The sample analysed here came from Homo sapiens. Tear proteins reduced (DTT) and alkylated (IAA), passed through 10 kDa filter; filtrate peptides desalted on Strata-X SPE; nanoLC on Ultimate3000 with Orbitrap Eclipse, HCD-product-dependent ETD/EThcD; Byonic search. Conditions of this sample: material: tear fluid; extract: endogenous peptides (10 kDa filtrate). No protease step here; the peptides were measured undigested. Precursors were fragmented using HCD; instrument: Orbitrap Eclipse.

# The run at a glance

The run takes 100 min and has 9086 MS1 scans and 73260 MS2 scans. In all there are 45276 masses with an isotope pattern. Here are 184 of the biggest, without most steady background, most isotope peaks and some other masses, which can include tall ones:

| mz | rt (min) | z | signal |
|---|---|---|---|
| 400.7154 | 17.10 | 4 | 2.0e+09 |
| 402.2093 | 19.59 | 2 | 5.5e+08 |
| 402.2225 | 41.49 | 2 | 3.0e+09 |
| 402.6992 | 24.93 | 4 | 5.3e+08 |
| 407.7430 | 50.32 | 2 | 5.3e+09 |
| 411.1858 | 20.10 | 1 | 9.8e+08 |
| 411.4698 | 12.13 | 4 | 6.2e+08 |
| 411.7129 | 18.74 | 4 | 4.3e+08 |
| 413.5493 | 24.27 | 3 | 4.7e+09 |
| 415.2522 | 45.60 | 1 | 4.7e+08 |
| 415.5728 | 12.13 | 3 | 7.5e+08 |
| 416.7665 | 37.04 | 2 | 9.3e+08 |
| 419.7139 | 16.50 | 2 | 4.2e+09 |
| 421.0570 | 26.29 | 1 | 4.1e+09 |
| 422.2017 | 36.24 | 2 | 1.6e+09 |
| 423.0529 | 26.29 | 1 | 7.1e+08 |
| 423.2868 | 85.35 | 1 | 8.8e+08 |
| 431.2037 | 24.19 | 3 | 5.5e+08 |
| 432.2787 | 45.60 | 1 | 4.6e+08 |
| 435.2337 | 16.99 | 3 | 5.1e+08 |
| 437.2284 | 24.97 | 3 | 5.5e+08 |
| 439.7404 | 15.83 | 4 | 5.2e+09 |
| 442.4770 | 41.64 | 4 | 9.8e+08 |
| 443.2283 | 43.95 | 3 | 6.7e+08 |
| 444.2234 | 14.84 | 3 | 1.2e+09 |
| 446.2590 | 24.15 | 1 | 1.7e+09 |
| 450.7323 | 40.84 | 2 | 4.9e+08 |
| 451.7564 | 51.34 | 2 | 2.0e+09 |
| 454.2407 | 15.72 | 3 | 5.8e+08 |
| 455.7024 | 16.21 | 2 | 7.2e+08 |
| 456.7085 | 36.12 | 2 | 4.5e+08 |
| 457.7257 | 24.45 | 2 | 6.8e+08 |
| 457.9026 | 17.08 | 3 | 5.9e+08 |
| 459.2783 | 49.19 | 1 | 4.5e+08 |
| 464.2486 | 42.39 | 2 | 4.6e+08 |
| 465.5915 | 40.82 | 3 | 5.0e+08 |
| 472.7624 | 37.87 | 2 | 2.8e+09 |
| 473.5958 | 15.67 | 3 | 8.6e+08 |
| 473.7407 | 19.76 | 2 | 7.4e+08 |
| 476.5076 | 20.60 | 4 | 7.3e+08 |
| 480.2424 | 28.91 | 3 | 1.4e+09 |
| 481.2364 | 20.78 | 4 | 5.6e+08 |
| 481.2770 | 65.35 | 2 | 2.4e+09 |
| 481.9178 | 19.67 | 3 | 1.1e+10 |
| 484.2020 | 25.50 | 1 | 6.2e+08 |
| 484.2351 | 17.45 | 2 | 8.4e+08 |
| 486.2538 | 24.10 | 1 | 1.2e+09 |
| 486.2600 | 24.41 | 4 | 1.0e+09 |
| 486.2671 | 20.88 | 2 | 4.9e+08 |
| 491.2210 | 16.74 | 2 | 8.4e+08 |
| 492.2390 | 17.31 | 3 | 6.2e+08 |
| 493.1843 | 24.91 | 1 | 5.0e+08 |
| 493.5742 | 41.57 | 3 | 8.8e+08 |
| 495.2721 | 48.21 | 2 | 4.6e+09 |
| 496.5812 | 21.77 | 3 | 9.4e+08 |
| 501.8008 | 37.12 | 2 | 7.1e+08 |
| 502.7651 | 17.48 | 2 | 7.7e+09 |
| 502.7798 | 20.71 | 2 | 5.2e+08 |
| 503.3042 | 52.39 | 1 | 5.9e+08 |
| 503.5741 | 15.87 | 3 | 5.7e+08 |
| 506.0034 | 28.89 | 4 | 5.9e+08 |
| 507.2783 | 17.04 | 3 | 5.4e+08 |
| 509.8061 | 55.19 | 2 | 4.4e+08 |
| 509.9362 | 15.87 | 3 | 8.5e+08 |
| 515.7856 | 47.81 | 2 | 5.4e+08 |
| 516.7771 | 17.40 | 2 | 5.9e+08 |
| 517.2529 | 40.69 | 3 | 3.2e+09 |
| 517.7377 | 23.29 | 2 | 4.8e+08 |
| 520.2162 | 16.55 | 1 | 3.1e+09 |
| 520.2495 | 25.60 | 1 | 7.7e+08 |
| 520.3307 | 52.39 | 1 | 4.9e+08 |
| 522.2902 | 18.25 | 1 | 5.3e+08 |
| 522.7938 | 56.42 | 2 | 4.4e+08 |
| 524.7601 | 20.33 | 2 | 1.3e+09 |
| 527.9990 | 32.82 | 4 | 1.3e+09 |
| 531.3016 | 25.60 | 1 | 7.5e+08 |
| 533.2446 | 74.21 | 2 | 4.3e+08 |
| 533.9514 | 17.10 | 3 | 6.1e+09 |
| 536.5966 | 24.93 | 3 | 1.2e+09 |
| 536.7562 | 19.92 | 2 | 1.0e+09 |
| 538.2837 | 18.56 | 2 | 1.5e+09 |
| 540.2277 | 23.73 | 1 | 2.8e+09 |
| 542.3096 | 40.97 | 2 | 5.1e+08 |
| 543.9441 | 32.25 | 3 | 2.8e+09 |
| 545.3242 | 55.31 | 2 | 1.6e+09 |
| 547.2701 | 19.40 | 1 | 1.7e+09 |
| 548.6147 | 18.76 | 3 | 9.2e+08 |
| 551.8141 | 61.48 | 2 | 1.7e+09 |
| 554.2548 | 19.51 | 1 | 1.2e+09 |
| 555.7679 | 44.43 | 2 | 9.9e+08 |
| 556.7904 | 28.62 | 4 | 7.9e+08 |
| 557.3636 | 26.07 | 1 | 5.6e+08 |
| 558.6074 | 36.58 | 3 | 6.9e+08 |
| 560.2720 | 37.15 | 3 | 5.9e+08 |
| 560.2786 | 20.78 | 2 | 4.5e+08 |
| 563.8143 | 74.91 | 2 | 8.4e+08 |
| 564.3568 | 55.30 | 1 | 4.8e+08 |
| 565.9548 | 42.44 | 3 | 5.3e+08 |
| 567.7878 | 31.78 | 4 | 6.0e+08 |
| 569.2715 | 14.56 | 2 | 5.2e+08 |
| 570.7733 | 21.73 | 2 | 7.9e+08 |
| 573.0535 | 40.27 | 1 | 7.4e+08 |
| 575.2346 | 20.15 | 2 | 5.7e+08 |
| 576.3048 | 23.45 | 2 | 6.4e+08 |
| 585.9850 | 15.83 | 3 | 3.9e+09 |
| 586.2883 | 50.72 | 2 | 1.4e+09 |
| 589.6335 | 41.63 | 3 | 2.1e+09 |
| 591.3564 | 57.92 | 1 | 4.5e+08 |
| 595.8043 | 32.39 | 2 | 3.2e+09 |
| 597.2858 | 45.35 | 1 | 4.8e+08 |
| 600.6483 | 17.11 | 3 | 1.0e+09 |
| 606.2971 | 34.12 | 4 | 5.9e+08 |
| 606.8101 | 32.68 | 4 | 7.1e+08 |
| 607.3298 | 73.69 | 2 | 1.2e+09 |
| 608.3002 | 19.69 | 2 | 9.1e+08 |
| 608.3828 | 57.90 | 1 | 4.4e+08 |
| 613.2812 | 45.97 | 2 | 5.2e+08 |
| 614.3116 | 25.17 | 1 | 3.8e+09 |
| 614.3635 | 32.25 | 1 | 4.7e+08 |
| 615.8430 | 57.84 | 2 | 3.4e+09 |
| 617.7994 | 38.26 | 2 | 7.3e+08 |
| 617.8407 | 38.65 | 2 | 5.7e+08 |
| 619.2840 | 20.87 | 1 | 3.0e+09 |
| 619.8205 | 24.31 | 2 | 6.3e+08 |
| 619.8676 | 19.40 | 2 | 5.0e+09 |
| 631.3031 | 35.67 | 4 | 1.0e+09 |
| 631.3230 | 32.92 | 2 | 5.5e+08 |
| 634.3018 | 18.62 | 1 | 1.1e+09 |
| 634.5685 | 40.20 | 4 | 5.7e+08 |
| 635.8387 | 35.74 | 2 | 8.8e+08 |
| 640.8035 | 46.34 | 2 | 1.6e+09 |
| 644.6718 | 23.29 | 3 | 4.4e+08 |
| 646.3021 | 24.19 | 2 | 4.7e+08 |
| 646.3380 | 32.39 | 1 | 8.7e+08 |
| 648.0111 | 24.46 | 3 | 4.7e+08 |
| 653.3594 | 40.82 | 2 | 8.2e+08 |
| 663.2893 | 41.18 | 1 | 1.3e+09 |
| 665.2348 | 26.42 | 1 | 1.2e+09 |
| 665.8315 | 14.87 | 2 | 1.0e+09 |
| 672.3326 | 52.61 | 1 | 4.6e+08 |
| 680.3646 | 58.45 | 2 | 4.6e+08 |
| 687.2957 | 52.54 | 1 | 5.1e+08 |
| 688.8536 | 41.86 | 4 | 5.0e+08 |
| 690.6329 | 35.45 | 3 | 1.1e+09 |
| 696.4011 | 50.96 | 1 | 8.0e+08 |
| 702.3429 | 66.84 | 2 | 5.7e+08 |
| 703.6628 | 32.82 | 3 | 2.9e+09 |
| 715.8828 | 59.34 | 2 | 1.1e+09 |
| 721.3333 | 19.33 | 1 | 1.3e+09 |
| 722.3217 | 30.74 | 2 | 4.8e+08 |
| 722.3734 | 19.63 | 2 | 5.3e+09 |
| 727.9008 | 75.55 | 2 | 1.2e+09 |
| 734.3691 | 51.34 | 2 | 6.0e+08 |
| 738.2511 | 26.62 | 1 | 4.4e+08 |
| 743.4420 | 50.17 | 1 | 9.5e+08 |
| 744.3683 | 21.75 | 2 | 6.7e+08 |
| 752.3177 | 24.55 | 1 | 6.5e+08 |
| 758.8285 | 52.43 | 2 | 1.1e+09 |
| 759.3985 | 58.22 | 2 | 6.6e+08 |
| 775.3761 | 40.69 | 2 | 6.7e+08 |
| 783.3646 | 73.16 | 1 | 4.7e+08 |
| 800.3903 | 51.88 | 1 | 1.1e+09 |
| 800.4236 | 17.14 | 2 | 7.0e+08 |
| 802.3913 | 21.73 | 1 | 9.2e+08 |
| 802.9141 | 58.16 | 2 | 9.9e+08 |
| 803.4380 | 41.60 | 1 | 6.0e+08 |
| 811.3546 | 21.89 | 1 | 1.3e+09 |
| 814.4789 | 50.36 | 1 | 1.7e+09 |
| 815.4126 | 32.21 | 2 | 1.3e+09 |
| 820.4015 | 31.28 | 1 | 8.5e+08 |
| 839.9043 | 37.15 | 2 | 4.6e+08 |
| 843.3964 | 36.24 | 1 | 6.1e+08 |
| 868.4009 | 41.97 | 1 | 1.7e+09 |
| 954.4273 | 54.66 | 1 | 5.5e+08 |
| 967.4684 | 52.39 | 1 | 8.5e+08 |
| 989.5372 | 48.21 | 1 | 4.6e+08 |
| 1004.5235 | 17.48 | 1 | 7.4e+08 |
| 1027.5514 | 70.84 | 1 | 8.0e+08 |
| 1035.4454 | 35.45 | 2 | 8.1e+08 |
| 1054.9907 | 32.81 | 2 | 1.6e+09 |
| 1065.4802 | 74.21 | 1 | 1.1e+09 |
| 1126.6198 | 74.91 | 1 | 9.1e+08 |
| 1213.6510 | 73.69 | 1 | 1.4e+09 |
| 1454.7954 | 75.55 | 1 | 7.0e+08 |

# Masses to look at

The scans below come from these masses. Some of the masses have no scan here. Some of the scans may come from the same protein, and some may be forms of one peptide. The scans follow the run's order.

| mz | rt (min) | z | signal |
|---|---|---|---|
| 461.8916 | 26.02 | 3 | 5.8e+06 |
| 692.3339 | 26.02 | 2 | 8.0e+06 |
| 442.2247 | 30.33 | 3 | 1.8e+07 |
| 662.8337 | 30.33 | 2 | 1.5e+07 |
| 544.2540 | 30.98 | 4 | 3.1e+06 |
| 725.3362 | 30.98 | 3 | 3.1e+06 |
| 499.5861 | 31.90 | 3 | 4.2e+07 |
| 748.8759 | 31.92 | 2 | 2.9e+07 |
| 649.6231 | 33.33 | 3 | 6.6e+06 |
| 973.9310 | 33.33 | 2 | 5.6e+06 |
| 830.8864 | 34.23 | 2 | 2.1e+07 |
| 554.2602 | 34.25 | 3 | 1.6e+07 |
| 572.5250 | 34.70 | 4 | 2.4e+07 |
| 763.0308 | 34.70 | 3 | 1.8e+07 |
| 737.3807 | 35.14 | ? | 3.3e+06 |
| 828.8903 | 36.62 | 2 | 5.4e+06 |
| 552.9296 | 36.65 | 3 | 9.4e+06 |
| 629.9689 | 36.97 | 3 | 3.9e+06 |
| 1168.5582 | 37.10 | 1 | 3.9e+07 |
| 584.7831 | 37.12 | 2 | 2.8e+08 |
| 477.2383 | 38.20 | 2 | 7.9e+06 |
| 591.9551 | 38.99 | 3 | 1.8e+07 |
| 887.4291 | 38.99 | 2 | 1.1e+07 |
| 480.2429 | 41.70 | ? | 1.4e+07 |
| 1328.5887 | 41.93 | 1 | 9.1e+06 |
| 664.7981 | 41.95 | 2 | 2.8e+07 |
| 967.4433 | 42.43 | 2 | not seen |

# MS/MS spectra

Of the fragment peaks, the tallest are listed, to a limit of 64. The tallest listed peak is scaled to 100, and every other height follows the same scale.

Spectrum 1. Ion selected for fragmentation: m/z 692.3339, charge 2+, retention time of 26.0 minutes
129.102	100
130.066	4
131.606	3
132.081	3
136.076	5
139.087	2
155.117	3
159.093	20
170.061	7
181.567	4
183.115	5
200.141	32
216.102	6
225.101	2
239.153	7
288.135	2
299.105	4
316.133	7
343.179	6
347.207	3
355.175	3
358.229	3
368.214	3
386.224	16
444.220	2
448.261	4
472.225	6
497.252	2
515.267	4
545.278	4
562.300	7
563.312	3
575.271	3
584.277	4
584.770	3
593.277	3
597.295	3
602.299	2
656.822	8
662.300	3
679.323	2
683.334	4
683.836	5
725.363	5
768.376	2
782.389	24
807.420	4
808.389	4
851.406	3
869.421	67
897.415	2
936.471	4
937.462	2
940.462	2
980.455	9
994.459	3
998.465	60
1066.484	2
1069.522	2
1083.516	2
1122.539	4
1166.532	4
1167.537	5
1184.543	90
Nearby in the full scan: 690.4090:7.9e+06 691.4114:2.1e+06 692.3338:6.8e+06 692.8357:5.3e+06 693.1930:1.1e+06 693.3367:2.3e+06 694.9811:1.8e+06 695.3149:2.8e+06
Fragment matches:
y3 +RAT	347.207
y4 +T	448.261
y5 +N	562.300
y6 +Y	725.363
y7 +G	782.389
y8 +S	869.421
y9 +E	998.465
y10 +W	1184.543
y11^2 +K	656.822
b2 +AK	200.141
b3 +W	386.224
b4 +E	515.267
b5 +S	602.299
b10^2	597.295
y5-17	545.278
y8-18	851.406
y9-18	980.455
y10-18	1166.532
b2-17	183.115
b3-18	368.214
b4-18	497.252
a3	358.229
precursor-18^2	683.334
precursor-17^2	683.836
internal NT	216.102
internal WE-28	288.135
internal WE	316.133
imm. Y	136.076
imm. W	159.093
y10-18 isotope	1167.537
Possible peptides: {"AKWESGYNTRAT": "firm, 99%"}

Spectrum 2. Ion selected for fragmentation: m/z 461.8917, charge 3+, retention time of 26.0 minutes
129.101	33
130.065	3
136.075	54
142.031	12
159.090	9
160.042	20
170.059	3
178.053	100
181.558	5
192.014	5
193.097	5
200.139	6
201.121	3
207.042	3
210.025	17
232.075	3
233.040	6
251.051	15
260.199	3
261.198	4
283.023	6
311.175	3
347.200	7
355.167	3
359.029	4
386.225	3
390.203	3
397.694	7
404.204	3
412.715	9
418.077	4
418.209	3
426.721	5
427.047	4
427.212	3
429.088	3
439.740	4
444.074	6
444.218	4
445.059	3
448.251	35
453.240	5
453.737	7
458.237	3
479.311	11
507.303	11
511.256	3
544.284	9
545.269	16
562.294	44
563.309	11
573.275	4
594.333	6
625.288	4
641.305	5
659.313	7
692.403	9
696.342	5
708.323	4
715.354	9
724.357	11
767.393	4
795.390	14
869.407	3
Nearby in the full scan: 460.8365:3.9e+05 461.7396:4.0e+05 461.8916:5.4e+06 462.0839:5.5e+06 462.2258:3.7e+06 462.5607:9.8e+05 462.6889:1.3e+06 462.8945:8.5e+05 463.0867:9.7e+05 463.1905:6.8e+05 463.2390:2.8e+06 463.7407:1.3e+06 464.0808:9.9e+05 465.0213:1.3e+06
Same neutral mass as scan 1, in a different charge state and at about the same time. The peaks in common include scan 1's b2, b3, y3, y4, y5 and y8.
Fragment matches:
y3 +RAT	347.200
y4 +T	448.251
y5 +N	562.294
y8 +SGY	869.407
b2 +AK	200.139
b3 +W	386.225
b6 +ESG	659.313
y5-18	544.284
y5-17	545.269
y6-17	708.323
b6-18	641.305
imm. Y	136.075
imm. W	159.090
Possible peptides: {"AKWESGYNTRAT": "firm, 99%"}

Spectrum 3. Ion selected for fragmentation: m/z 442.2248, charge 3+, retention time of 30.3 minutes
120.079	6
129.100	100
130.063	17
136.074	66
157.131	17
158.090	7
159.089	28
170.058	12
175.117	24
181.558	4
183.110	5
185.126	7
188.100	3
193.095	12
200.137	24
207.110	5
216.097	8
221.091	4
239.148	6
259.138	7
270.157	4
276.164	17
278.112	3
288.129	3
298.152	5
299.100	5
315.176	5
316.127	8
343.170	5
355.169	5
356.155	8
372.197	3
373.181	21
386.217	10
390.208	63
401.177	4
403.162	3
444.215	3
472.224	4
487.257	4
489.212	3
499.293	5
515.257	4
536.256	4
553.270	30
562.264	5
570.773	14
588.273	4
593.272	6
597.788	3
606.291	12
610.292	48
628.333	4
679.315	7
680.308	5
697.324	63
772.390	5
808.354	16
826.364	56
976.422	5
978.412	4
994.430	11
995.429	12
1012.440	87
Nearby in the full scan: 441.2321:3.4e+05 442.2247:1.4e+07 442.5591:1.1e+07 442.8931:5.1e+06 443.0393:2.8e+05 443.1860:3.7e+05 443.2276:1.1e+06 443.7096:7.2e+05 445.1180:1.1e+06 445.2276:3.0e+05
Fragment matches:
y1 +R	175.117
y2 +T	276.164
y3 +N	390.208
y4 +Y	553.270
y5 +G	610.292
y6 +S	697.324
y7 +E	826.364
y8 +W	1012.440
y9^2 +K	570.773
y10^2 +A	606.291
b2 +LA	185.126
b4 +KW	499.293
b5 +E	628.333
b7 +SG	772.390
y1-17	158.090
y2-17	259.138
y3-18	372.197
y3-17	373.181
y5-17	593.272
y6-18	679.315
y6-17	680.308
y7-18	808.354
y8-18	994.430
y8-17	995.429
y9-17^2	562.264
y10-17^2	597.788
a2	157.131
internal NT-28	188.100
internal GY-28	193.095
internal AK	200.137
internal NT	216.097
internal GY	221.091
internal YN	278.112
internal WE	316.127
internal AKW	386.217
internal AKWE	515.257
imm. Y	136.074
imm. W	159.089
Possible peptides: {"LAKWESGYNTR": "firm, 99%"}

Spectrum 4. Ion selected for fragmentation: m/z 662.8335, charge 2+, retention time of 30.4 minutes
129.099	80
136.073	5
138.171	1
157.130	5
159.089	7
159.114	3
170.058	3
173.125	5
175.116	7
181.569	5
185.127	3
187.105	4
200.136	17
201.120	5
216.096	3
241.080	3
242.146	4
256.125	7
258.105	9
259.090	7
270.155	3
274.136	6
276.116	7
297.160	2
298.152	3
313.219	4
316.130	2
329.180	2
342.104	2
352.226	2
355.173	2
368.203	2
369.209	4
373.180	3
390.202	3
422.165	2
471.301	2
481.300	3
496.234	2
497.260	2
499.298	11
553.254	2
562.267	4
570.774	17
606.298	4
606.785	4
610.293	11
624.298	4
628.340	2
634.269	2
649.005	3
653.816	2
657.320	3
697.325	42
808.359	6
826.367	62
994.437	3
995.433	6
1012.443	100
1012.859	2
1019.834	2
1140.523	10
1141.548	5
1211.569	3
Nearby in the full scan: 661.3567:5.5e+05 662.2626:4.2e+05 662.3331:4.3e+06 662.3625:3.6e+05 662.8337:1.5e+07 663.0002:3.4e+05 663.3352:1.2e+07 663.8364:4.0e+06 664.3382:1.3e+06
Same neutral mass as scan 3, at another charge and at about the same time. Shared peaks include that scan's y1, y3, y5, y6, y7, y8, y9^2 and y10^2.
Fragment matches:
y1 +R	175.116
y3 +NT	390.202
y5 +GY	610.293
y6 +S	697.325
y7 +E	826.367
y8 +W	1012.443
y9 +K	1140.523
y9^2	570.774
y10 +A	1211.569
y10^2	606.298
b2 +LA	185.127
b3 +K	313.219
b4 +W	499.298
b5 +E	628.340
y3-17	373.180
y7-18	808.359
y8-18	994.437
y8-17	995.433
y9-17^2	562.267
b4-18	481.300
a2	157.130
a4	471.301
precursor-18^2	653.816
internal AK	200.136
internal NT	216.096
internal SGYN	422.165
imm. Y	136.073
imm. W	159.089
Possible peptides: {"LAKWESGYNTR": "firm, 99%"}

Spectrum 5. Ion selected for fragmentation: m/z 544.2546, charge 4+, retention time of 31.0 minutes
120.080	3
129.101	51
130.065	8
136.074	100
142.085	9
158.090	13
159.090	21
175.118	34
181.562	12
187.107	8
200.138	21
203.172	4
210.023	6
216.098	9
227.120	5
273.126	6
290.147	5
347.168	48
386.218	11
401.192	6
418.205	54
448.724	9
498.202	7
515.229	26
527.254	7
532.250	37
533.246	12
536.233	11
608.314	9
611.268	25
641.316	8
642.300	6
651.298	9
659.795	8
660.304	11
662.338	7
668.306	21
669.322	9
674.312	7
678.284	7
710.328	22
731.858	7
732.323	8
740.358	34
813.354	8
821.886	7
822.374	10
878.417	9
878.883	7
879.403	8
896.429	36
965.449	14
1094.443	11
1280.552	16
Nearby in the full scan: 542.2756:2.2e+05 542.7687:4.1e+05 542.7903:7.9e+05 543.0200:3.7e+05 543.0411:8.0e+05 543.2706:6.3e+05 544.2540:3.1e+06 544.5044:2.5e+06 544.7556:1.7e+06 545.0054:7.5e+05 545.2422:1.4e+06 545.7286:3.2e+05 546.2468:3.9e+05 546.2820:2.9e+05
Fragment matches:
y1 +R	175.118
y2 +D	290.147
y3 +G	347.168
y4 +A	418.205
y5 +N	532.250
b2 +AK	200.138
b3 +W	386.218
b7	822.374
b13^2	740.358
b14^2 +Y	821.886
y1-17	158.090
y5-17	515.229
y6-17	678.284
y12-17^2	668.306
b6-18	641.316
b6-17	642.300
b12-18^2	674.312
internal NT	216.098
imm. Y	136.074
imm. W	159.090
Possible peptides: {"AKWESGYNTRATNYNAGDR": "firm, 99%"}

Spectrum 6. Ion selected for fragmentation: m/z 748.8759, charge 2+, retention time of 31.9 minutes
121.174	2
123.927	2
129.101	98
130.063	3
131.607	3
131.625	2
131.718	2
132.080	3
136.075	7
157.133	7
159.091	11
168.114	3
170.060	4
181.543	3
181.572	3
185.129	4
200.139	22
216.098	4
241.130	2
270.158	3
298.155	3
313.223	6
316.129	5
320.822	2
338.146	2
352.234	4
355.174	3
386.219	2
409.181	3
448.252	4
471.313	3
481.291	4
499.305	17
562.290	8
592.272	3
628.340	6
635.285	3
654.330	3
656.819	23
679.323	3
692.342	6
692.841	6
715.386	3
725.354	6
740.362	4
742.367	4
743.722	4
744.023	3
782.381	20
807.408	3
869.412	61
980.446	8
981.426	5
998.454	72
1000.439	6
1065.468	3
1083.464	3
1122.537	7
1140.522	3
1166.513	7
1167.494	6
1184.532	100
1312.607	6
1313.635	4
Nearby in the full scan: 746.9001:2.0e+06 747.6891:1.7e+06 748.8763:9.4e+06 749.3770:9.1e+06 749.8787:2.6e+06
Relative to scan 2, the neutral mass is about 113.08 Da heavier. Recurring here: that scan's y4, y5 and y8. Shifted by that mass: scan 2's b2 to 313.223 (b3 here), b3 to 499.305 (b4 here).
Fragment matches:
y4	448.252
y5 +N	562.290
y6 +Y	725.354
y7 +G	782.381
y8 +S	869.412
y9 +E	998.454
y10 +W	1184.532
y11^2 +K	656.819
y12^2 +A	692.342
b2 +LA	185.129
b3 +K	313.223
b4 +W	499.305
b5 +E	628.340
b6 +S	715.386
y9-18	980.446
y9-17	981.426
y10-18	1166.513
y10-17	1167.494
b4-18	481.291
a2	157.133
precursor-17^2	740.362
internal AK	200.139
internal NT	216.098
internal WE	316.129
internal AKW	386.219
imm. Y	136.075
imm. W	159.091
y12^2 isotope	692.841
Possible peptides: {"LAKWESGYNTRAT": "firm, 99%"}

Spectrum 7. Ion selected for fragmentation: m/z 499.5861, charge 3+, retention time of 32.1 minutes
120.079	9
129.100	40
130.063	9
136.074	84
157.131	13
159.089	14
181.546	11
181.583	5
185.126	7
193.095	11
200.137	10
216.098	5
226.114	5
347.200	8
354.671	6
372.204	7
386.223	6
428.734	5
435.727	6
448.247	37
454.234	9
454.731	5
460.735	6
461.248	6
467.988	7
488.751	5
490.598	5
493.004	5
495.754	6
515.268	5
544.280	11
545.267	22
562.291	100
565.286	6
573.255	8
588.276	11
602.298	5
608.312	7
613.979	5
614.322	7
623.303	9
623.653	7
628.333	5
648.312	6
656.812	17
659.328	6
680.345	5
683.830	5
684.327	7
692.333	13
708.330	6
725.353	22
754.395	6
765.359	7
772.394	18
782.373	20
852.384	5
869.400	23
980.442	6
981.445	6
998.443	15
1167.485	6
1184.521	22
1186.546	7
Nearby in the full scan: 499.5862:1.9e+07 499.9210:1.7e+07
Same neutral mass as scan 6, in a different charge state and at about the same time. Recurring here: scan 6's y5, y6, y7, y8, y9, y10, y11^2 and y12^2.
Fragment matches:
y3 +RAT	347.200
y4 +T	448.247
y5 +N	562.291
y6 +Y	725.353
y7 +G	782.373
y8 +S	869.400
y9 +E	998.443
y10 +W	1184.521
y11^2 +K	656.812
y12^2 +A	692.333
b2 +LA	185.126
b5 +KWE	628.333
b7 +SG	772.394
y5-18	544.280
y5-17	545.267
y6-17	708.330
y6-17^2	354.671
y7-17	765.359
y8-17	852.384
y9-18	980.442
y10-17	1167.485
b7-18	754.395
b12-18^2	680.345
a2	157.131
internal AK	200.137
internal NT	216.098
imm. Y	136.074
imm. W	159.089
y9-18 isotope	981.445
Possible peptides: {"LAKWESGYNTRAT": "firm, 99%"}

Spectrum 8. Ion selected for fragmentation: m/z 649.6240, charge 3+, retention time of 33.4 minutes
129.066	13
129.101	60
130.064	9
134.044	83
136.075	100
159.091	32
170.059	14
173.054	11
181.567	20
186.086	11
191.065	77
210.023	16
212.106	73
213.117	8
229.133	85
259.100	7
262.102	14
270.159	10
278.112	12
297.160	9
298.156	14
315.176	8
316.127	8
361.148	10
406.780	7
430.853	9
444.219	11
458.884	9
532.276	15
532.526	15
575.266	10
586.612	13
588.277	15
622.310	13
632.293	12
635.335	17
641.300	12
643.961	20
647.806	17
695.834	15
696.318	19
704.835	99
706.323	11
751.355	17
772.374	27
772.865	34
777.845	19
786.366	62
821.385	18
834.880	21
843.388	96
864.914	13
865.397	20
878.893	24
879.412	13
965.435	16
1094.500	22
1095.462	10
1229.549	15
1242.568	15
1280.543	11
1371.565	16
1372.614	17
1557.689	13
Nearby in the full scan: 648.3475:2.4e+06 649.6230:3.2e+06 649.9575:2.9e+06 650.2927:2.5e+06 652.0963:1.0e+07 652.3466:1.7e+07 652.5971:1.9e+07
Fragment matches:
y1 +D	134.044
y2 +G	191.065
y3 +A	262.102
b2 +KW	315.176
b3 +E	444.219
b5 +SG	588.277
b6 +Y	751.355
b7 +N	865.397
b11^2	647.806
b12^2 +N	704.835
b13^2 +Y	786.366
b14^2 +N	843.388
b15^2 +A	878.893
y2-18	173.054
b2-17	298.156
b12-18^2	695.834
b12-17^2	696.318
b13-17^2	777.845
b14-17^2	834.880
precursor-17^3	643.961
internal AG	129.066
internal NA	186.086
internal YN	278.112
internal WE	316.127
imm. Y	136.075
imm. W	159.091
Possible peptides: {"KWESGYNTRATNYNAGD": "firm, 99%"}

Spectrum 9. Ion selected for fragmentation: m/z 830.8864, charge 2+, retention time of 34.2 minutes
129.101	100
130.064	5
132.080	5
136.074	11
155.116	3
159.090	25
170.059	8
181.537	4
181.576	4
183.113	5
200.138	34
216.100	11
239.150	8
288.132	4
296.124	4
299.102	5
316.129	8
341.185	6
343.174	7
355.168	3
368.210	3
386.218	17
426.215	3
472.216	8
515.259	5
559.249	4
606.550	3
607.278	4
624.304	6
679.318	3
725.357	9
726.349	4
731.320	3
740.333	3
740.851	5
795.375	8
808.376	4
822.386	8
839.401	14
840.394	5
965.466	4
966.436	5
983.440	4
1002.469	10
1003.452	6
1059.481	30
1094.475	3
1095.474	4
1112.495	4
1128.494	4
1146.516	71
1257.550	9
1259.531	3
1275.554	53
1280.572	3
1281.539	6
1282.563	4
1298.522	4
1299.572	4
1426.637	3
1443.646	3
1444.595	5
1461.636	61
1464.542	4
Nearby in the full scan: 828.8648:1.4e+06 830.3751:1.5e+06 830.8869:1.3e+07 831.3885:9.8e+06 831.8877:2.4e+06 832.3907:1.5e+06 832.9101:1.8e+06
Against scan 2, the neutral mass is about 277.10 Da heavier. Shared peaks include scan 2's b2 and b3. Moved by the same mass: that scan's y3 to 624.304 (y5 here), y4 to 725.357 (y6 here), y5 to 839.401 (y7 here), y8 to 1146.516 (y10 here).
Fragment matches:
y2 +NY	296.124
y5 +RAT	624.304
y6 +T	725.357
y7 +N	839.401
y8 +Y	1002.469
y9 +G	1059.481
y10 +S	1146.516
y11 +E	1275.554
y12 +W	1461.636
y12^2	731.320
y13^2 +K	795.375
b2 +AK	200.138
b3 +W	386.218
b4 +E	515.259
b7 +SGY	822.386
y5-17	607.278
y10-18	1128.494
y11-18	1257.550
y12-18	1443.646
y12-17	1444.595
b2-17	183.113
b3-18	368.210
internal WE-28	288.132
internal WE	316.129
imm. Y	136.074
imm. W	159.090
Possible peptides: {"AKWESGYNTRATNY": "firm, 99%"}

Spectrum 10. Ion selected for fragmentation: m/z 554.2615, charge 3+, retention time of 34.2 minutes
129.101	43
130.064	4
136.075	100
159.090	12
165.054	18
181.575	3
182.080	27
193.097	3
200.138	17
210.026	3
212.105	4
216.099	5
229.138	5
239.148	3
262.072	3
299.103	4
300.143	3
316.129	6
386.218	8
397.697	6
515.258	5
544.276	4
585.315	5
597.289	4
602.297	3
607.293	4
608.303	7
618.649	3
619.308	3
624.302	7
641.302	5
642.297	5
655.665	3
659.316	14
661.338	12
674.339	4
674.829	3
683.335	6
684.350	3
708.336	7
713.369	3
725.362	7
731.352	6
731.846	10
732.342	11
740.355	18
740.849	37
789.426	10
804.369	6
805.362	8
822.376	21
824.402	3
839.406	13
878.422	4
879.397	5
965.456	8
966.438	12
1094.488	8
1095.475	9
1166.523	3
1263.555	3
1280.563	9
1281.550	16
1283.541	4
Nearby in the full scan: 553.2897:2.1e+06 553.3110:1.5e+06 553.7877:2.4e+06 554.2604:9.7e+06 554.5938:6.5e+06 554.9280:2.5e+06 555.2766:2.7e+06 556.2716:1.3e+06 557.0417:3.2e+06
Same neutral mass as scan 9, at another charge and at about the same time. Shared peaks include scan 9's b2, b3, b4, b7, y5, y6 and y7.
Fragment matches:
y1 +Y	182.080
y5	624.302
y6 +T	725.362
y7 +N	839.406
b2 +AK	200.138
b3 +W	386.218
b4 +E	515.258
b5 +S	602.297
b6 +G	659.316
b7 +Y	822.376
b10^2 +NTR	597.289
b12^2 +AT	683.335
b13^2 +N	740.355
y5-17	607.293
y6-17	708.336
b6-18	641.302
b6-17	642.297
b7-18	804.369
b7-17	805.362
b12-18^2	674.339
b12-17^2	674.829
b13-18^2	731.352
b13-17^2	731.846
internal NT	216.099
internal WE	316.129
imm. Y	136.075
imm. W	159.090
b13-17^2 isotope	732.342
Possible peptides: {"AKWESGYNTRATNY": "firm, 99%"}

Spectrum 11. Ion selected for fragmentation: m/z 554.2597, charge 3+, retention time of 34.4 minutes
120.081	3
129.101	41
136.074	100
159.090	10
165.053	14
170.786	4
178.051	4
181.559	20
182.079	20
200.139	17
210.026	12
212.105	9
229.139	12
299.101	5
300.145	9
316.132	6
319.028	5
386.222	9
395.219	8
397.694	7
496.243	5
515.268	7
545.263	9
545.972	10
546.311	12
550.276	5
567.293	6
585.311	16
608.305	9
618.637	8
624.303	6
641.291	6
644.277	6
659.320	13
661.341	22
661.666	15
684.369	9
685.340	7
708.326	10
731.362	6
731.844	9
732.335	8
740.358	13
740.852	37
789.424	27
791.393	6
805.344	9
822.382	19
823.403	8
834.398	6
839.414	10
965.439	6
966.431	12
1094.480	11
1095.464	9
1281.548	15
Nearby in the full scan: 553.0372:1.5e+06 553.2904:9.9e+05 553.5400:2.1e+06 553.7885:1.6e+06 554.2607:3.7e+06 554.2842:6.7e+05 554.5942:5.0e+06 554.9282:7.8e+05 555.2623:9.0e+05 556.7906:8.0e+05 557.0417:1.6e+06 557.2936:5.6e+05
Same neutral mass as scan 9, at another charge and at about the same time. Shared peaks include that scan's b2, b3, b4, b7, y5 and y7.
Fragment matches:
y1 +Y	182.079
y5	624.303
y7 +NT	839.414
b2 +AK	200.139
b3 +W	386.222
b4 +E	515.268
b6 +SG	659.320
b7 +Y	822.382
b13^2	740.358
y6-17	708.326
b7-17	805.344
b13-18^2	731.362
b13-17^2	731.844
imm. Y	136.074
imm. W	159.090
Possible peptides: {"AKWESGYNTRATNY": "firm, 99%"}

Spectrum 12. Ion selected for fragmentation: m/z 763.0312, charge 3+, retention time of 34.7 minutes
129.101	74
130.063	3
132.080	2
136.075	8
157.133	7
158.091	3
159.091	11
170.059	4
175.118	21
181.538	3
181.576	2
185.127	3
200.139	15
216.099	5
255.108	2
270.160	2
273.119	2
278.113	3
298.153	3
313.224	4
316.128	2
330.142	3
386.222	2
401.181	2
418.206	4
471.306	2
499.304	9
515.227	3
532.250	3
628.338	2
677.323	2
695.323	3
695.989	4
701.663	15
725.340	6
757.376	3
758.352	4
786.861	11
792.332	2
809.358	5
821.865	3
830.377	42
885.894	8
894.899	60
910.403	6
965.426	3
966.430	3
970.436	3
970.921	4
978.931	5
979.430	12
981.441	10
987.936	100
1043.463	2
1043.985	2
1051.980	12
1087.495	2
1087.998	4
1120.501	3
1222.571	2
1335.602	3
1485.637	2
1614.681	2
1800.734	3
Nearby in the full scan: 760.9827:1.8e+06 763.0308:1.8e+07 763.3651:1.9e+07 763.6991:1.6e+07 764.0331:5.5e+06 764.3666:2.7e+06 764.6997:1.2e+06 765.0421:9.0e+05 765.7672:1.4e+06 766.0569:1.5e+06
Compared with scan 5, this peptide measures about 113.08 Da heavier. Recurring here: scan 5's y1, y4 and y5. Shifted by that mass: that scan's b2 to 313.224 (b3 here), b3 to 499.304 (b4 here).
Fragment matches:
y1 +R	175.118
y4 +AGD	418.206
y5 +N	532.250
y6 +Y	695.323
y7 +N	809.358
y8 +T	910.403
y9 +A	981.441
y13^2	758.352
y14^2 +G	786.861
y15^2 +S	830.377
y16^2 +E	894.899
y17^2 +W	987.936
y18^2 +K	1051.980
y18^3	701.663
y19^2 +A	1087.495
y19^3	725.340
b2 +LA	185.127
b3 +K	313.224
b4 +W	499.304
b5 +E	628.338
y1-17	158.091
y2-17	273.119
y3-17	330.142
y4-17	401.181
y5-17	515.227
y7-17	792.332
y10-17	1120.501
y12-17	1335.602
y15-17^2	821.865
y16-18^2	885.894
y17-18^2	978.931
y17-17^2	979.430
y18-17^2	1043.463
a2	157.133
a4	471.306
internal AK	200.139
internal NT	216.099
internal YN	278.113
internal WE	316.128
internal AKW	386.222
imm. Y	136.075
imm. W	159.091
y19^2 isotope	1087.998
Possible peptides: {"LAKWESGYNTRATNYNAGDR": "firm, 99%"}

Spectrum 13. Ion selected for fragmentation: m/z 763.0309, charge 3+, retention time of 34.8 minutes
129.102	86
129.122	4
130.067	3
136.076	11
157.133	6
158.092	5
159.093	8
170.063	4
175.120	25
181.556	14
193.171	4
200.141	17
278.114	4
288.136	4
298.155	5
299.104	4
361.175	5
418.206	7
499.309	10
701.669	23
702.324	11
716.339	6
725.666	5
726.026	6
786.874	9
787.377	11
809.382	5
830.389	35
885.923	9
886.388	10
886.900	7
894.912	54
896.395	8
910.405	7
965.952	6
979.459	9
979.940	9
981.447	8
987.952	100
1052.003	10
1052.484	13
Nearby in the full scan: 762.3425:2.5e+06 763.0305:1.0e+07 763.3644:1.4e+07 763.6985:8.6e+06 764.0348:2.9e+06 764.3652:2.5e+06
The same precursor as scan 12 and at about the same time. The peaks in common include that scan's y8, y9, y14^2, y15^2, y16^2, y17^2, y18^2 and y18^3.
Fragment matches:
y1 +R	175.120
y4 +AGD	418.206
y8	910.405
y9 +A	981.447
y14^2	786.874
y15^2 +S	830.389
y16^2 +E	894.912
y17^2 +W	987.952
y18^2 +K	1052.003
y18^3	701.669
b4	499.309
y1-17	158.092
y16-17^2	886.388
a2	157.133
internal AK	200.141
imm. Y	136.076
imm. W	159.093
y14^2 isotope	787.377
Possible peptides: {"LAKWESGYNTRATNYNAGDR": "good, 90%"}

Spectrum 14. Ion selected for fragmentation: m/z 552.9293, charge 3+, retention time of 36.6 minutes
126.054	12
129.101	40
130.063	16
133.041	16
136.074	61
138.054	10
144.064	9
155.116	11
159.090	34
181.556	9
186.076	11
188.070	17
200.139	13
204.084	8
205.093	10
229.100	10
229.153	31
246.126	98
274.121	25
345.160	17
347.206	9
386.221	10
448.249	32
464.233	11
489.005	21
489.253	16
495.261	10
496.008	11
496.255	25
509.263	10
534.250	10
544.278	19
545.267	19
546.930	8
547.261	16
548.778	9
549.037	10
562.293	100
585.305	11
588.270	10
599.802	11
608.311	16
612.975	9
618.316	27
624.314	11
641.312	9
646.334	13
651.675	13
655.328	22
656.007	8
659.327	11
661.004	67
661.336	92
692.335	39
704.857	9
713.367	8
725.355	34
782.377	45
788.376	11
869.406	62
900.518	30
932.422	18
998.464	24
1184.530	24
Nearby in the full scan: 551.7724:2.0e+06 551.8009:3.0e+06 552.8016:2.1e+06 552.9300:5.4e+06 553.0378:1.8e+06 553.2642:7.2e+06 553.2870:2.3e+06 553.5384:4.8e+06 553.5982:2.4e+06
Compared with scan 6, this peptide measures about 160.03 Da heavier. Shared peaks include that scan's y4, y5, y6, y7, y8, y9, y10 and y12^2. Shifted by that mass: that scan's b2 to 345.160 (b3 here), b4 to 659.327 (b5 here), b5 to 788.376 (b6 here).
Fragment matches:
y3 +RAT	347.206
y4 +T	448.249
y5 +N	562.293
y6 +Y	725.355
y7 +G	782.377
y8 +S	869.406
y9 +E	998.464
y10 +W	1184.530
y12^2 +AK	692.335
b2 +C[+57.0215]L	274.121
b3 +A	345.160
b5 +KW	659.327
b6 +E	788.376
b8 +SG	932.422
y5-18	544.278
y5-17	545.267
b5-18	641.312
a1	133.041
a2	246.126
precursor-18^3	546.930
precursor-17^3	547.261
internal AK	200.139
imm. Y	136.074
imm. W	159.090
Possible peptides: {"C[+57.0215]LAKWESGYNTRAT": "firm, 99%"}

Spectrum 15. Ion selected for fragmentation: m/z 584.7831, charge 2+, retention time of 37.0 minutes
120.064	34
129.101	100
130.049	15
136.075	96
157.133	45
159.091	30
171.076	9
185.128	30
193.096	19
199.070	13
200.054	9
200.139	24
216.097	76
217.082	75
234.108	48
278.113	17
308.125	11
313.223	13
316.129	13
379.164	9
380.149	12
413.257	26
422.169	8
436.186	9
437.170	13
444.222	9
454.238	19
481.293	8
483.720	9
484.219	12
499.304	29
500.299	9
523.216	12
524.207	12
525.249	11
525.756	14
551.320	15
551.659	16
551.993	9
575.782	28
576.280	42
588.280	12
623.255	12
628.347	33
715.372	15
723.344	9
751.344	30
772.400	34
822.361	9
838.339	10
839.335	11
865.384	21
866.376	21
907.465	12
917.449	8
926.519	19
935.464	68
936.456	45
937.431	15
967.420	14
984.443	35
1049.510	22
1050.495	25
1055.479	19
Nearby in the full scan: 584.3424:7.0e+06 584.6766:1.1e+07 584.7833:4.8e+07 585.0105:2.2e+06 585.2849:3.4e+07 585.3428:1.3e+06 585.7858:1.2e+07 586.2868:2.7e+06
Relative to scan 4, this peptide measures about 156.10 Da lighter. Recurring here: that scan's b2, b3, b4 and b5. Shifted by that mass: that scan's y3 to 234.108 (y2 here), y9 to 984.443 (y8 here), y10 to 1055.479 (y9 here).
Fragment matches:
y1 +T	120.064
y2 +N	234.108
y8	984.443
y9 +A	1055.479
b2 +LA	185.128
b3 +K	313.223
b4 +W	499.304
b5 +E	628.347
b6 +S	715.372
b7 +G	772.400
b8 +Y	935.464
b9 +N	1049.510
b9^2	525.249
y2-18	216.097
y2-17	217.082
y3-18	379.164
y3-17	380.149
y4-18	436.186
y4-17	437.170
y5-18	523.216
y5-17	524.207
y7-18	838.339
y7-17	839.335
y8-17	967.420
y8-18^2	483.720
y8-17^2	484.219
b4-18	481.293
b8-18	917.449
a2	157.133
a8	907.465
precursor-18^2	575.782
precursor-17^2	576.280
internal AK	200.139
internal YN	278.113
internal SGY	308.125
internal WE	316.129
internal SGYN	422.169
internal KWE	444.222
imm. Y	136.075
imm. W	159.091
b9^2 isotope	525.756
Possible peptides: {"LAKWESGYNT": "firm, 99%"}

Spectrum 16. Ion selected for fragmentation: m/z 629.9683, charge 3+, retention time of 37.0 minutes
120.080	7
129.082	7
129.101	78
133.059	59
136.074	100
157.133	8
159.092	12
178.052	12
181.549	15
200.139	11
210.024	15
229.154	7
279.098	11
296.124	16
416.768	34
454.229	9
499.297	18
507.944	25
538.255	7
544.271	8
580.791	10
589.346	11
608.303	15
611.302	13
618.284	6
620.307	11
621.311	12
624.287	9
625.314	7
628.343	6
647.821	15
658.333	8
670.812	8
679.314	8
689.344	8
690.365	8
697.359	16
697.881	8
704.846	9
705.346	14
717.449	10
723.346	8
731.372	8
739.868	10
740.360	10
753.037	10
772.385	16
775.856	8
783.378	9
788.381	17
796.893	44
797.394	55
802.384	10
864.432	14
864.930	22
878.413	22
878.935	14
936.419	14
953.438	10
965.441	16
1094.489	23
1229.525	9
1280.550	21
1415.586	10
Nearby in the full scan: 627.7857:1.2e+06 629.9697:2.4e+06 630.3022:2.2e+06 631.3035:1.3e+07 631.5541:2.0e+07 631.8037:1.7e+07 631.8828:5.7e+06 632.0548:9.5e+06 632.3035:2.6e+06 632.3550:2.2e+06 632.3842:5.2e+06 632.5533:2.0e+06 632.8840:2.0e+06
Compared with scan 6, the neutral mass is about 391.15 Da heavier. The peaks in common include scan 6's b4 and b5. Shifted by that mass: that scan's y5 to 953.438 (y8 here).
Fragment matches:
y1 +N	133.059
y2 +Y	296.124
y8	953.438
b4	499.297
b5 +E	628.343
b7 +SG	772.385
b12^2	689.344
b13^2 +T	739.868
b14^2 +N	796.893
b15^2 +Y	878.413
y2-17	279.098
y8-17	936.419
b6-18	697.359
b13-17^2	731.372
b14-17^2	788.381
a2	157.133
precursor-17^3	624.287
imm. Y	136.074
imm. W	159.092
b14^2 isotope	797.394
Possible peptides: {"LAKWESGYNTRATNYN": "firm, 99%"}

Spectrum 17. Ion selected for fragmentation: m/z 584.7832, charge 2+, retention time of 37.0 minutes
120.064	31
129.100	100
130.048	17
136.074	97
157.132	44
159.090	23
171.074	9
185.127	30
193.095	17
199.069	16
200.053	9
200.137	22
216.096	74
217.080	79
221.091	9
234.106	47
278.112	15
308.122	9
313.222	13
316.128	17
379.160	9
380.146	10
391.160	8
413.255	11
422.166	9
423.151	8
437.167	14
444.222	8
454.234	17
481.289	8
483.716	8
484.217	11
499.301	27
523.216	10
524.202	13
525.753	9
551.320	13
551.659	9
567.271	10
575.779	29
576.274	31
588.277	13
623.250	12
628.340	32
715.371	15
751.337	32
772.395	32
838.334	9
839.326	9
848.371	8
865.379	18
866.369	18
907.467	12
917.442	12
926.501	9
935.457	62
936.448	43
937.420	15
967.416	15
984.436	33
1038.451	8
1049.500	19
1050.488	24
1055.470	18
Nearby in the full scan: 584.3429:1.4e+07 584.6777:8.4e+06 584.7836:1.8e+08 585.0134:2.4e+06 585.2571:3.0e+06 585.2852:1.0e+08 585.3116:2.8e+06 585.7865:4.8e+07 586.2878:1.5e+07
Same precursor as scan 15 and at about the same time. Recurring here: scan 15's b6, b7, b8, b9, y1, y2, y8 and y9.
Fragment matches:
y1 +T	120.064
y2 +N	234.106
y8	984.436
y9 +A	1055.470
b2 +LA	185.127
b3 +K	313.222
b4 +W	499.301
b5 +E	628.340
b6 +S	715.371
b7 +G	772.395
b8 +Y	935.457
b9 +N	1049.500
y2-18	216.096
y2-17	217.080
y3-18	379.160
y3-17	380.146
y4-17	437.167
y5-18	523.216
y5-17	524.202
y7-18	838.334
y7-17	839.326
y8-17	967.416
y8-18^2	483.716
y9-17	1038.451
b4-18	481.289
b8-18	917.442
a2	157.132
a8	907.467
precursor-18^2	575.779
precursor-17^2	576.274
internal GY-28	193.095
internal AK	200.137
internal GY	221.091
internal YN	278.112
internal SGY	308.122
internal WE	316.128
internal SGYN	422.166
internal KWE	444.222
imm. Y	136.074
imm. W	159.090
Possible peptides: {"LAKWESGYNT": "firm, 99%"}

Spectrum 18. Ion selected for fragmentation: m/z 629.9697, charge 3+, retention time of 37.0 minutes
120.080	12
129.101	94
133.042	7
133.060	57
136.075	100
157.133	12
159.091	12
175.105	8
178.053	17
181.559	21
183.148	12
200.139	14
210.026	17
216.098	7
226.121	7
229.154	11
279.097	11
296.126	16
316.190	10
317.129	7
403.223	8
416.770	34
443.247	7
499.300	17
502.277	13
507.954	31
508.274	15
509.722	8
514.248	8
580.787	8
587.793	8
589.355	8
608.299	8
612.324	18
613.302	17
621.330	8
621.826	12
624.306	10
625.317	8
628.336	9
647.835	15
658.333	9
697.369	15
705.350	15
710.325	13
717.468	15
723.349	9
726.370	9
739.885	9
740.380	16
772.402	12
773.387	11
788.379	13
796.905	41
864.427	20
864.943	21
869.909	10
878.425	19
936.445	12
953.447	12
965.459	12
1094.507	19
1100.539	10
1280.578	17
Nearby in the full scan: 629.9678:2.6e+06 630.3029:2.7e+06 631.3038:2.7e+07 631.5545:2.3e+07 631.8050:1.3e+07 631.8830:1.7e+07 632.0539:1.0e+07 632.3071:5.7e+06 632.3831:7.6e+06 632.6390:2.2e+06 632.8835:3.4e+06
The same precursor as scan 16 and at about the same time. Recurring here: that scan's b5, b7, b13^2, b14^2, b15^2, y1, y2 and y8.
Fragment matches:
y1 +N	133.060
y2 +Y	296.126
y8	953.447
b4	499.300
b5 +E	628.336
b7 +SG	772.402
b13^2	739.885
b14^2 +N	796.905
b15^2 +Y	878.425
y2-17	279.097
b6-18	697.369
b14-17^2	788.379
b15-17^2	869.909
a2	157.133
precursor-17^3	624.306
imm. Y	136.075
imm. W	159.091
Possible peptides: {"LAKWESGYNTRATNYN": "good, 90%"}

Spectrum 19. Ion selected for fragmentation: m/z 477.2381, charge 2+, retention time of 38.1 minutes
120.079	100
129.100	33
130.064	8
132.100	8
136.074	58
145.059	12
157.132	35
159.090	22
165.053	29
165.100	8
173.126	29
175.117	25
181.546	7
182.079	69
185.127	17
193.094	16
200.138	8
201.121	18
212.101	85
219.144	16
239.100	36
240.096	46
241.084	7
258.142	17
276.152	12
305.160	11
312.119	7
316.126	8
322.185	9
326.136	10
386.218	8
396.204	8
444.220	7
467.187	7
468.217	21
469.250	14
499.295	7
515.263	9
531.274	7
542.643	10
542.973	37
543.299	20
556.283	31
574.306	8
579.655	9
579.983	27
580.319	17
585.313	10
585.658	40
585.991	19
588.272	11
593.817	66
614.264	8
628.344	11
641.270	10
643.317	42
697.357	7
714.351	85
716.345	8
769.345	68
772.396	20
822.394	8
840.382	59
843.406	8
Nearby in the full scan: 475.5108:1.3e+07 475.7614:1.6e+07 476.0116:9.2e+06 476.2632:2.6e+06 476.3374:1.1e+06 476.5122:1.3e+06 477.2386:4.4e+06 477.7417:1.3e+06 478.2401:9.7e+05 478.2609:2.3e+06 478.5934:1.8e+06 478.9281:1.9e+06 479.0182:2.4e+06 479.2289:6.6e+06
Relative to scan 15, the neutral mass is about 215.09 Da lighter. Shared peaks include scan 15's b2, b4, b5 and b7. Shifted by that mass: scan 15's y8 to 769.345 (y6 here), y9 to 840.382 (y7 here).
Fragment matches:
y1 +Y	182.079
y2 +G	239.100
y3 +S	326.136
y6 +KWE	769.345
y7 +A	840.382
b2 +LA	185.127
b4 +KW	499.295
b5 +E	628.344
b7 +SG	772.396
b6-18	697.357
a2	157.132
internal AKW	386.218
internal KWE	444.220
imm. Y	136.074
imm. W	159.090
Possible peptides: {"LAKWESGY": "firm, 99%"}

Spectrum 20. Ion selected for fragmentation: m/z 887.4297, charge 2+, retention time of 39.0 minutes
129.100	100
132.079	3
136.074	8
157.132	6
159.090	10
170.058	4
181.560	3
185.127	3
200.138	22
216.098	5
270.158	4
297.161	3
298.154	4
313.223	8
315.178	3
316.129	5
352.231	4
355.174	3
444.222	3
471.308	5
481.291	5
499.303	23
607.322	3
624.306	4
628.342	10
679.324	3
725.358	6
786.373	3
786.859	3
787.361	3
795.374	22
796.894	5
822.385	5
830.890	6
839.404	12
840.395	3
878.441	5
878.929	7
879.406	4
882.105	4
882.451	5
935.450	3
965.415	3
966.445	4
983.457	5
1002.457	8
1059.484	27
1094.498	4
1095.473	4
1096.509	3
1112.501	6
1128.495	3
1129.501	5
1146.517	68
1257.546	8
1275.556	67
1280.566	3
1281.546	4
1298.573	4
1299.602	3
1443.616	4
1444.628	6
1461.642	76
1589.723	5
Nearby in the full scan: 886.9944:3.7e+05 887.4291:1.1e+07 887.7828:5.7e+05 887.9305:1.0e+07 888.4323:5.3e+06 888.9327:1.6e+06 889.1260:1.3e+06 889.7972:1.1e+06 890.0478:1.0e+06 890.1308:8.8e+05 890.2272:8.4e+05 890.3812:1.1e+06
Compared with scan 10, this peptide measures about 113.08 Da heavier. Shared peaks include that scan's y5, y6 and y7. Moved by the same mass, divided by the ion's charge: that scan's b2 to 313.223 (b3 here), b3 to 499.303 (b4 here), b4 to 628.342 (b5 here), b7 to 935.450 (b8 here), b13^2 to 796.894 (b14^2 here).
Fragment matches:
y5	624.306
y6 +T	725.358
y7 +N	839.404
y8 +Y	1002.457
y9 +G	1059.484
y10 +S	1146.517
y11 +E	1275.556
y12 +W	1461.642
y13 +K	1589.723
y13^2	795.374
y14^2 +A	830.890
b2 +LA	185.127
b3 +K	313.223
b4 +W	499.303
b5 +E	628.342
b8 +SGY	935.450
b14^2	796.894
y7-17	822.385
y10-18	1128.495
y10-17	1129.501
y11-18	1257.546
y12-18	1443.616
y12-17	1444.628
y13-18^2	786.373
y13-17^2	786.859
b4-18	481.291
a2	157.132
a4	471.308
precursor-18^2	878.441
precursor-17^2	878.929
internal AK	200.138
internal NT	216.098
internal WE	316.129
internal KWE	444.222
imm. Y	136.074
imm. W	159.090
y13-17^2 isotope	787.361
Possible peptides: {"LAKWESGYNTRATNY": "firm, 99%"}

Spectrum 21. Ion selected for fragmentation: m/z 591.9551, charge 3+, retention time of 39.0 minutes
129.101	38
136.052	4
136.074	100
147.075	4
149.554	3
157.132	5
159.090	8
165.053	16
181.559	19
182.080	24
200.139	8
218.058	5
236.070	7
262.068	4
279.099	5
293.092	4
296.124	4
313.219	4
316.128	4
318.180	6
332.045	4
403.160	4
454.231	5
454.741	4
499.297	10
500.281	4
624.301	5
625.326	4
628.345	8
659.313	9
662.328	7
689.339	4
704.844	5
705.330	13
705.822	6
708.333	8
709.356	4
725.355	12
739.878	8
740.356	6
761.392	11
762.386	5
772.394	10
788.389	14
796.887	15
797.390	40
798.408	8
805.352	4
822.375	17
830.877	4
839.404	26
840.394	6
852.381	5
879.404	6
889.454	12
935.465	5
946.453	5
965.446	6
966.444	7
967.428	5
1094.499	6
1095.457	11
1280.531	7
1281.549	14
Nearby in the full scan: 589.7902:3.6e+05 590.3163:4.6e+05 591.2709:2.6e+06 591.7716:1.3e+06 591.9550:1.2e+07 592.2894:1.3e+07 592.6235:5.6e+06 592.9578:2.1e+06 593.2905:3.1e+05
The same neutral mass as scan 20, at another charge and at about the same time. The peaks in common include that scan's b4, b5, b8, b14^2, y5, y6, y7 and y14^2.
Fragment matches:
y1 +Y	182.080
y2 +N	296.124
y5 +RAT	624.301
y6 +T	725.355
y7 +N	839.404
y14^2	830.877
b3 +LAK	313.219
b4 +W	499.297
b5 +E	628.345
b7 +SG	772.394
b8 +Y	935.465
b12^2	689.339
b13^2 +T	739.878
b14^2 +N	796.887
y2-17	279.099
y6-17	708.333
y7-17	822.375
b14-17^2	788.389
a2	157.132
internal AK	200.139
internal WE	316.128
internal WES	403.160
imm. Y	136.074
imm. W	159.090
Possible peptides: {"LAKWESGYNTRATNY": "firm, 99%"}

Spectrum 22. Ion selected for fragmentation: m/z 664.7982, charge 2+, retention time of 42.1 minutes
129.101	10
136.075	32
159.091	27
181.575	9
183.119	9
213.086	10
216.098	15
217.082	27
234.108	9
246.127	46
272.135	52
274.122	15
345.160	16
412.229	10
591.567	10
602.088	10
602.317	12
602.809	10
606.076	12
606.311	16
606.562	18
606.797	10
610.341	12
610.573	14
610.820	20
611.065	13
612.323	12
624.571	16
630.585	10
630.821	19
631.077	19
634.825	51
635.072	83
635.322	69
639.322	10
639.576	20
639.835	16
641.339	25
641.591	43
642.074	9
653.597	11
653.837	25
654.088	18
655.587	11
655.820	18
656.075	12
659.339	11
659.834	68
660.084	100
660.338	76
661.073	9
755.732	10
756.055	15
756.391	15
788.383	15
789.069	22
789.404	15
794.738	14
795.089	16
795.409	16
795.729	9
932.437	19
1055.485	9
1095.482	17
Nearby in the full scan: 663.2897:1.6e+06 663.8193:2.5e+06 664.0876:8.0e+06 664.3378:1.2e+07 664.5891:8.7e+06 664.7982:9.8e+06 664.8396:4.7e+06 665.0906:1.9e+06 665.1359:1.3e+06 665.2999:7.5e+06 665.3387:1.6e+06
Relative to scan 17, this peptide measures about 160.03 Da heavier. Recurring here: scan 17's y2 and y9. Shifted by that mass: that scan's b2 to 345.160 (b3 here), b4 to 659.339 (b5 here), b5 to 788.383 (b6 here), b7 to 932.437 (b8 here), b8 to 1095.482 (b9 here).
Fragment matches:
y2 +NT	234.108
y9	1055.485
b2 +C[+57.0215]L	274.122
b3 +A	345.160
b5 +KW	659.339
b6 +E	788.383
b8 +SG	932.437
b9 +Y	1095.482
y2-18	216.098
y2-17	217.082
a2	246.127
imm. Y	136.075
imm. W	159.091
Possible peptides: {"C[+57.0215]LAKWESGYNT": "firm, 99%"}

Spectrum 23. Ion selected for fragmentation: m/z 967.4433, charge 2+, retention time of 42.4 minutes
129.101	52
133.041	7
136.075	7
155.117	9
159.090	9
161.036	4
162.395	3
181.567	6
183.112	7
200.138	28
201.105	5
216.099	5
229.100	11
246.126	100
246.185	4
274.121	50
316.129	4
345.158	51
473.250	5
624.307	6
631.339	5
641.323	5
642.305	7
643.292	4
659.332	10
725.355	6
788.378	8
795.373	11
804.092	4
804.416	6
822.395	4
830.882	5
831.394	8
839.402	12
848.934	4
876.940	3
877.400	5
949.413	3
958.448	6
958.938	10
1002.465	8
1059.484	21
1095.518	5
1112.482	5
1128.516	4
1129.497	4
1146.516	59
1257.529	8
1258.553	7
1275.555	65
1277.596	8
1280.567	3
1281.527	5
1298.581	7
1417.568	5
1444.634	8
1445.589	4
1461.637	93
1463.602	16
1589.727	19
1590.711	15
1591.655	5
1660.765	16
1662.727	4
Relative to scan 20, this peptide measures about 160.03 Da heavier. Recurring here: scan 20's y8, y9, y10, y11, y12, y13, y13^2 and y14^2. Shifted by that mass: scan 20's b2 to 345.158 (b3 here), b3 to 473.250 (b4 here), b4 to 659.332 (b5 here), b5 to 788.378 (b6 here).
Fragment matches:
y5	624.307
y6 +T	725.355
y7 +N	839.402
y8 +Y	1002.465
y9 +G	1059.484
y10 +S	1146.516
y11 +E	1275.555
y12 +W	1461.637
y13 +K	1589.727
y13^2	795.373
y14 +A	1660.765
y14^2	830.882
b2 +C[+57.0215]L	274.121
b3 +A	345.158
b4 +K	473.250
b5 +W	659.332
b6 +E	788.378
y10-18	1128.516
y10-17	1129.497
b5-18	641.323
b5-17	642.305
a1	133.041
a2	246.126
a5	631.339
precursor-18^2	958.448
precursor-17^2	958.938
internal AK	200.138
internal NT	216.099
internal WE	316.129
imm. Y	136.075
imm. W	159.090
Possible peptides: {"C[+57.0215]LAKWESGYNTRATNY": "firm, 99%"}

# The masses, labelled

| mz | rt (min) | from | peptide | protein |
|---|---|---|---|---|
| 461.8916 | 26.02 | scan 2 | AKWESGYNTRAT | LYZ |
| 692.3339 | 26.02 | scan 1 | AKWESGYNTRAT | LYZ |
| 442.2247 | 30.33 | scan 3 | LAKWESGYNTR | LYZ |
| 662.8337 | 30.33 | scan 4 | LAKWESGYNTR | LYZ |
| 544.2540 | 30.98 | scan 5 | AKWESGYNTRATNYNAGDR | LYZ |
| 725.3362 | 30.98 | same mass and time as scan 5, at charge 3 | AKWESGYNTRATNYNAGDR | LYZ |
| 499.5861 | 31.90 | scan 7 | LAKWESGYNTRAT | LYZ |
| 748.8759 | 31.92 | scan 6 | LAKWESGYNTRAT | LYZ |
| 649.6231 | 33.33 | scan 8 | KWESGYNTRATNYNAGD | LYZ |
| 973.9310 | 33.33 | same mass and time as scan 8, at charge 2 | KWESGYNTRATNYNAGD | LYZ |
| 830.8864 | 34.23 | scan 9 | AKWESGYNTRATNY | LYZ |
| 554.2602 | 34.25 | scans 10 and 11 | AKWESGYNTRATNY | LYZ |
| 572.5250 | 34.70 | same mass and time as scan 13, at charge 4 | LAKWESGYNTRATNYNAGDR | LYZ |
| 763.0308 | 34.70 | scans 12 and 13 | LAKWESGYNTRATNYNAGDR | LYZ |
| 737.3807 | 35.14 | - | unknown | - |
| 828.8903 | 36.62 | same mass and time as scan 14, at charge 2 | C[+57.0215]LAKWESGYNTRAT | LYZ |
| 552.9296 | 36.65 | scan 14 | C[+57.0215]LAKWESGYNTRAT | LYZ |
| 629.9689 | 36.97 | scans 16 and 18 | LAKWESGYNTRATNYN | LYZ |
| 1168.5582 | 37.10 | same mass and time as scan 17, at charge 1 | LAKWESGYNT | LYZ |
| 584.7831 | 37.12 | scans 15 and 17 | LAKWESGYNT | LYZ |
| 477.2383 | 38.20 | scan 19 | LAKWESGY | LYZ |
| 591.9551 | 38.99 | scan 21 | LAKWESGYNTRATNY | LYZ |
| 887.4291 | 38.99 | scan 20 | LAKWESGYNTRATNY | LYZ |
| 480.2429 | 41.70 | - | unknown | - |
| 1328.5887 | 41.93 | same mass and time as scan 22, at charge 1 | C[+57.0215]LAKWESGYNT | LYZ |
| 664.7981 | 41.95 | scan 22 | C[+57.0215]LAKWESGYNT | LYZ |
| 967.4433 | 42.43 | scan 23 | C[+57.0215]LAKWESGYNTRATNY | LYZ |

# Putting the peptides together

- Scans 1, 2, 3, 4, 5, 6, 7, 8, 9, 10, 11, 12, 13, 14, 15, 16, 17, 18, 19, 20, 21, 22 and 23: 14 peptides of Lysozyme C (LYZ, P61626). These scans cover residues 48-68 of its 148 residues.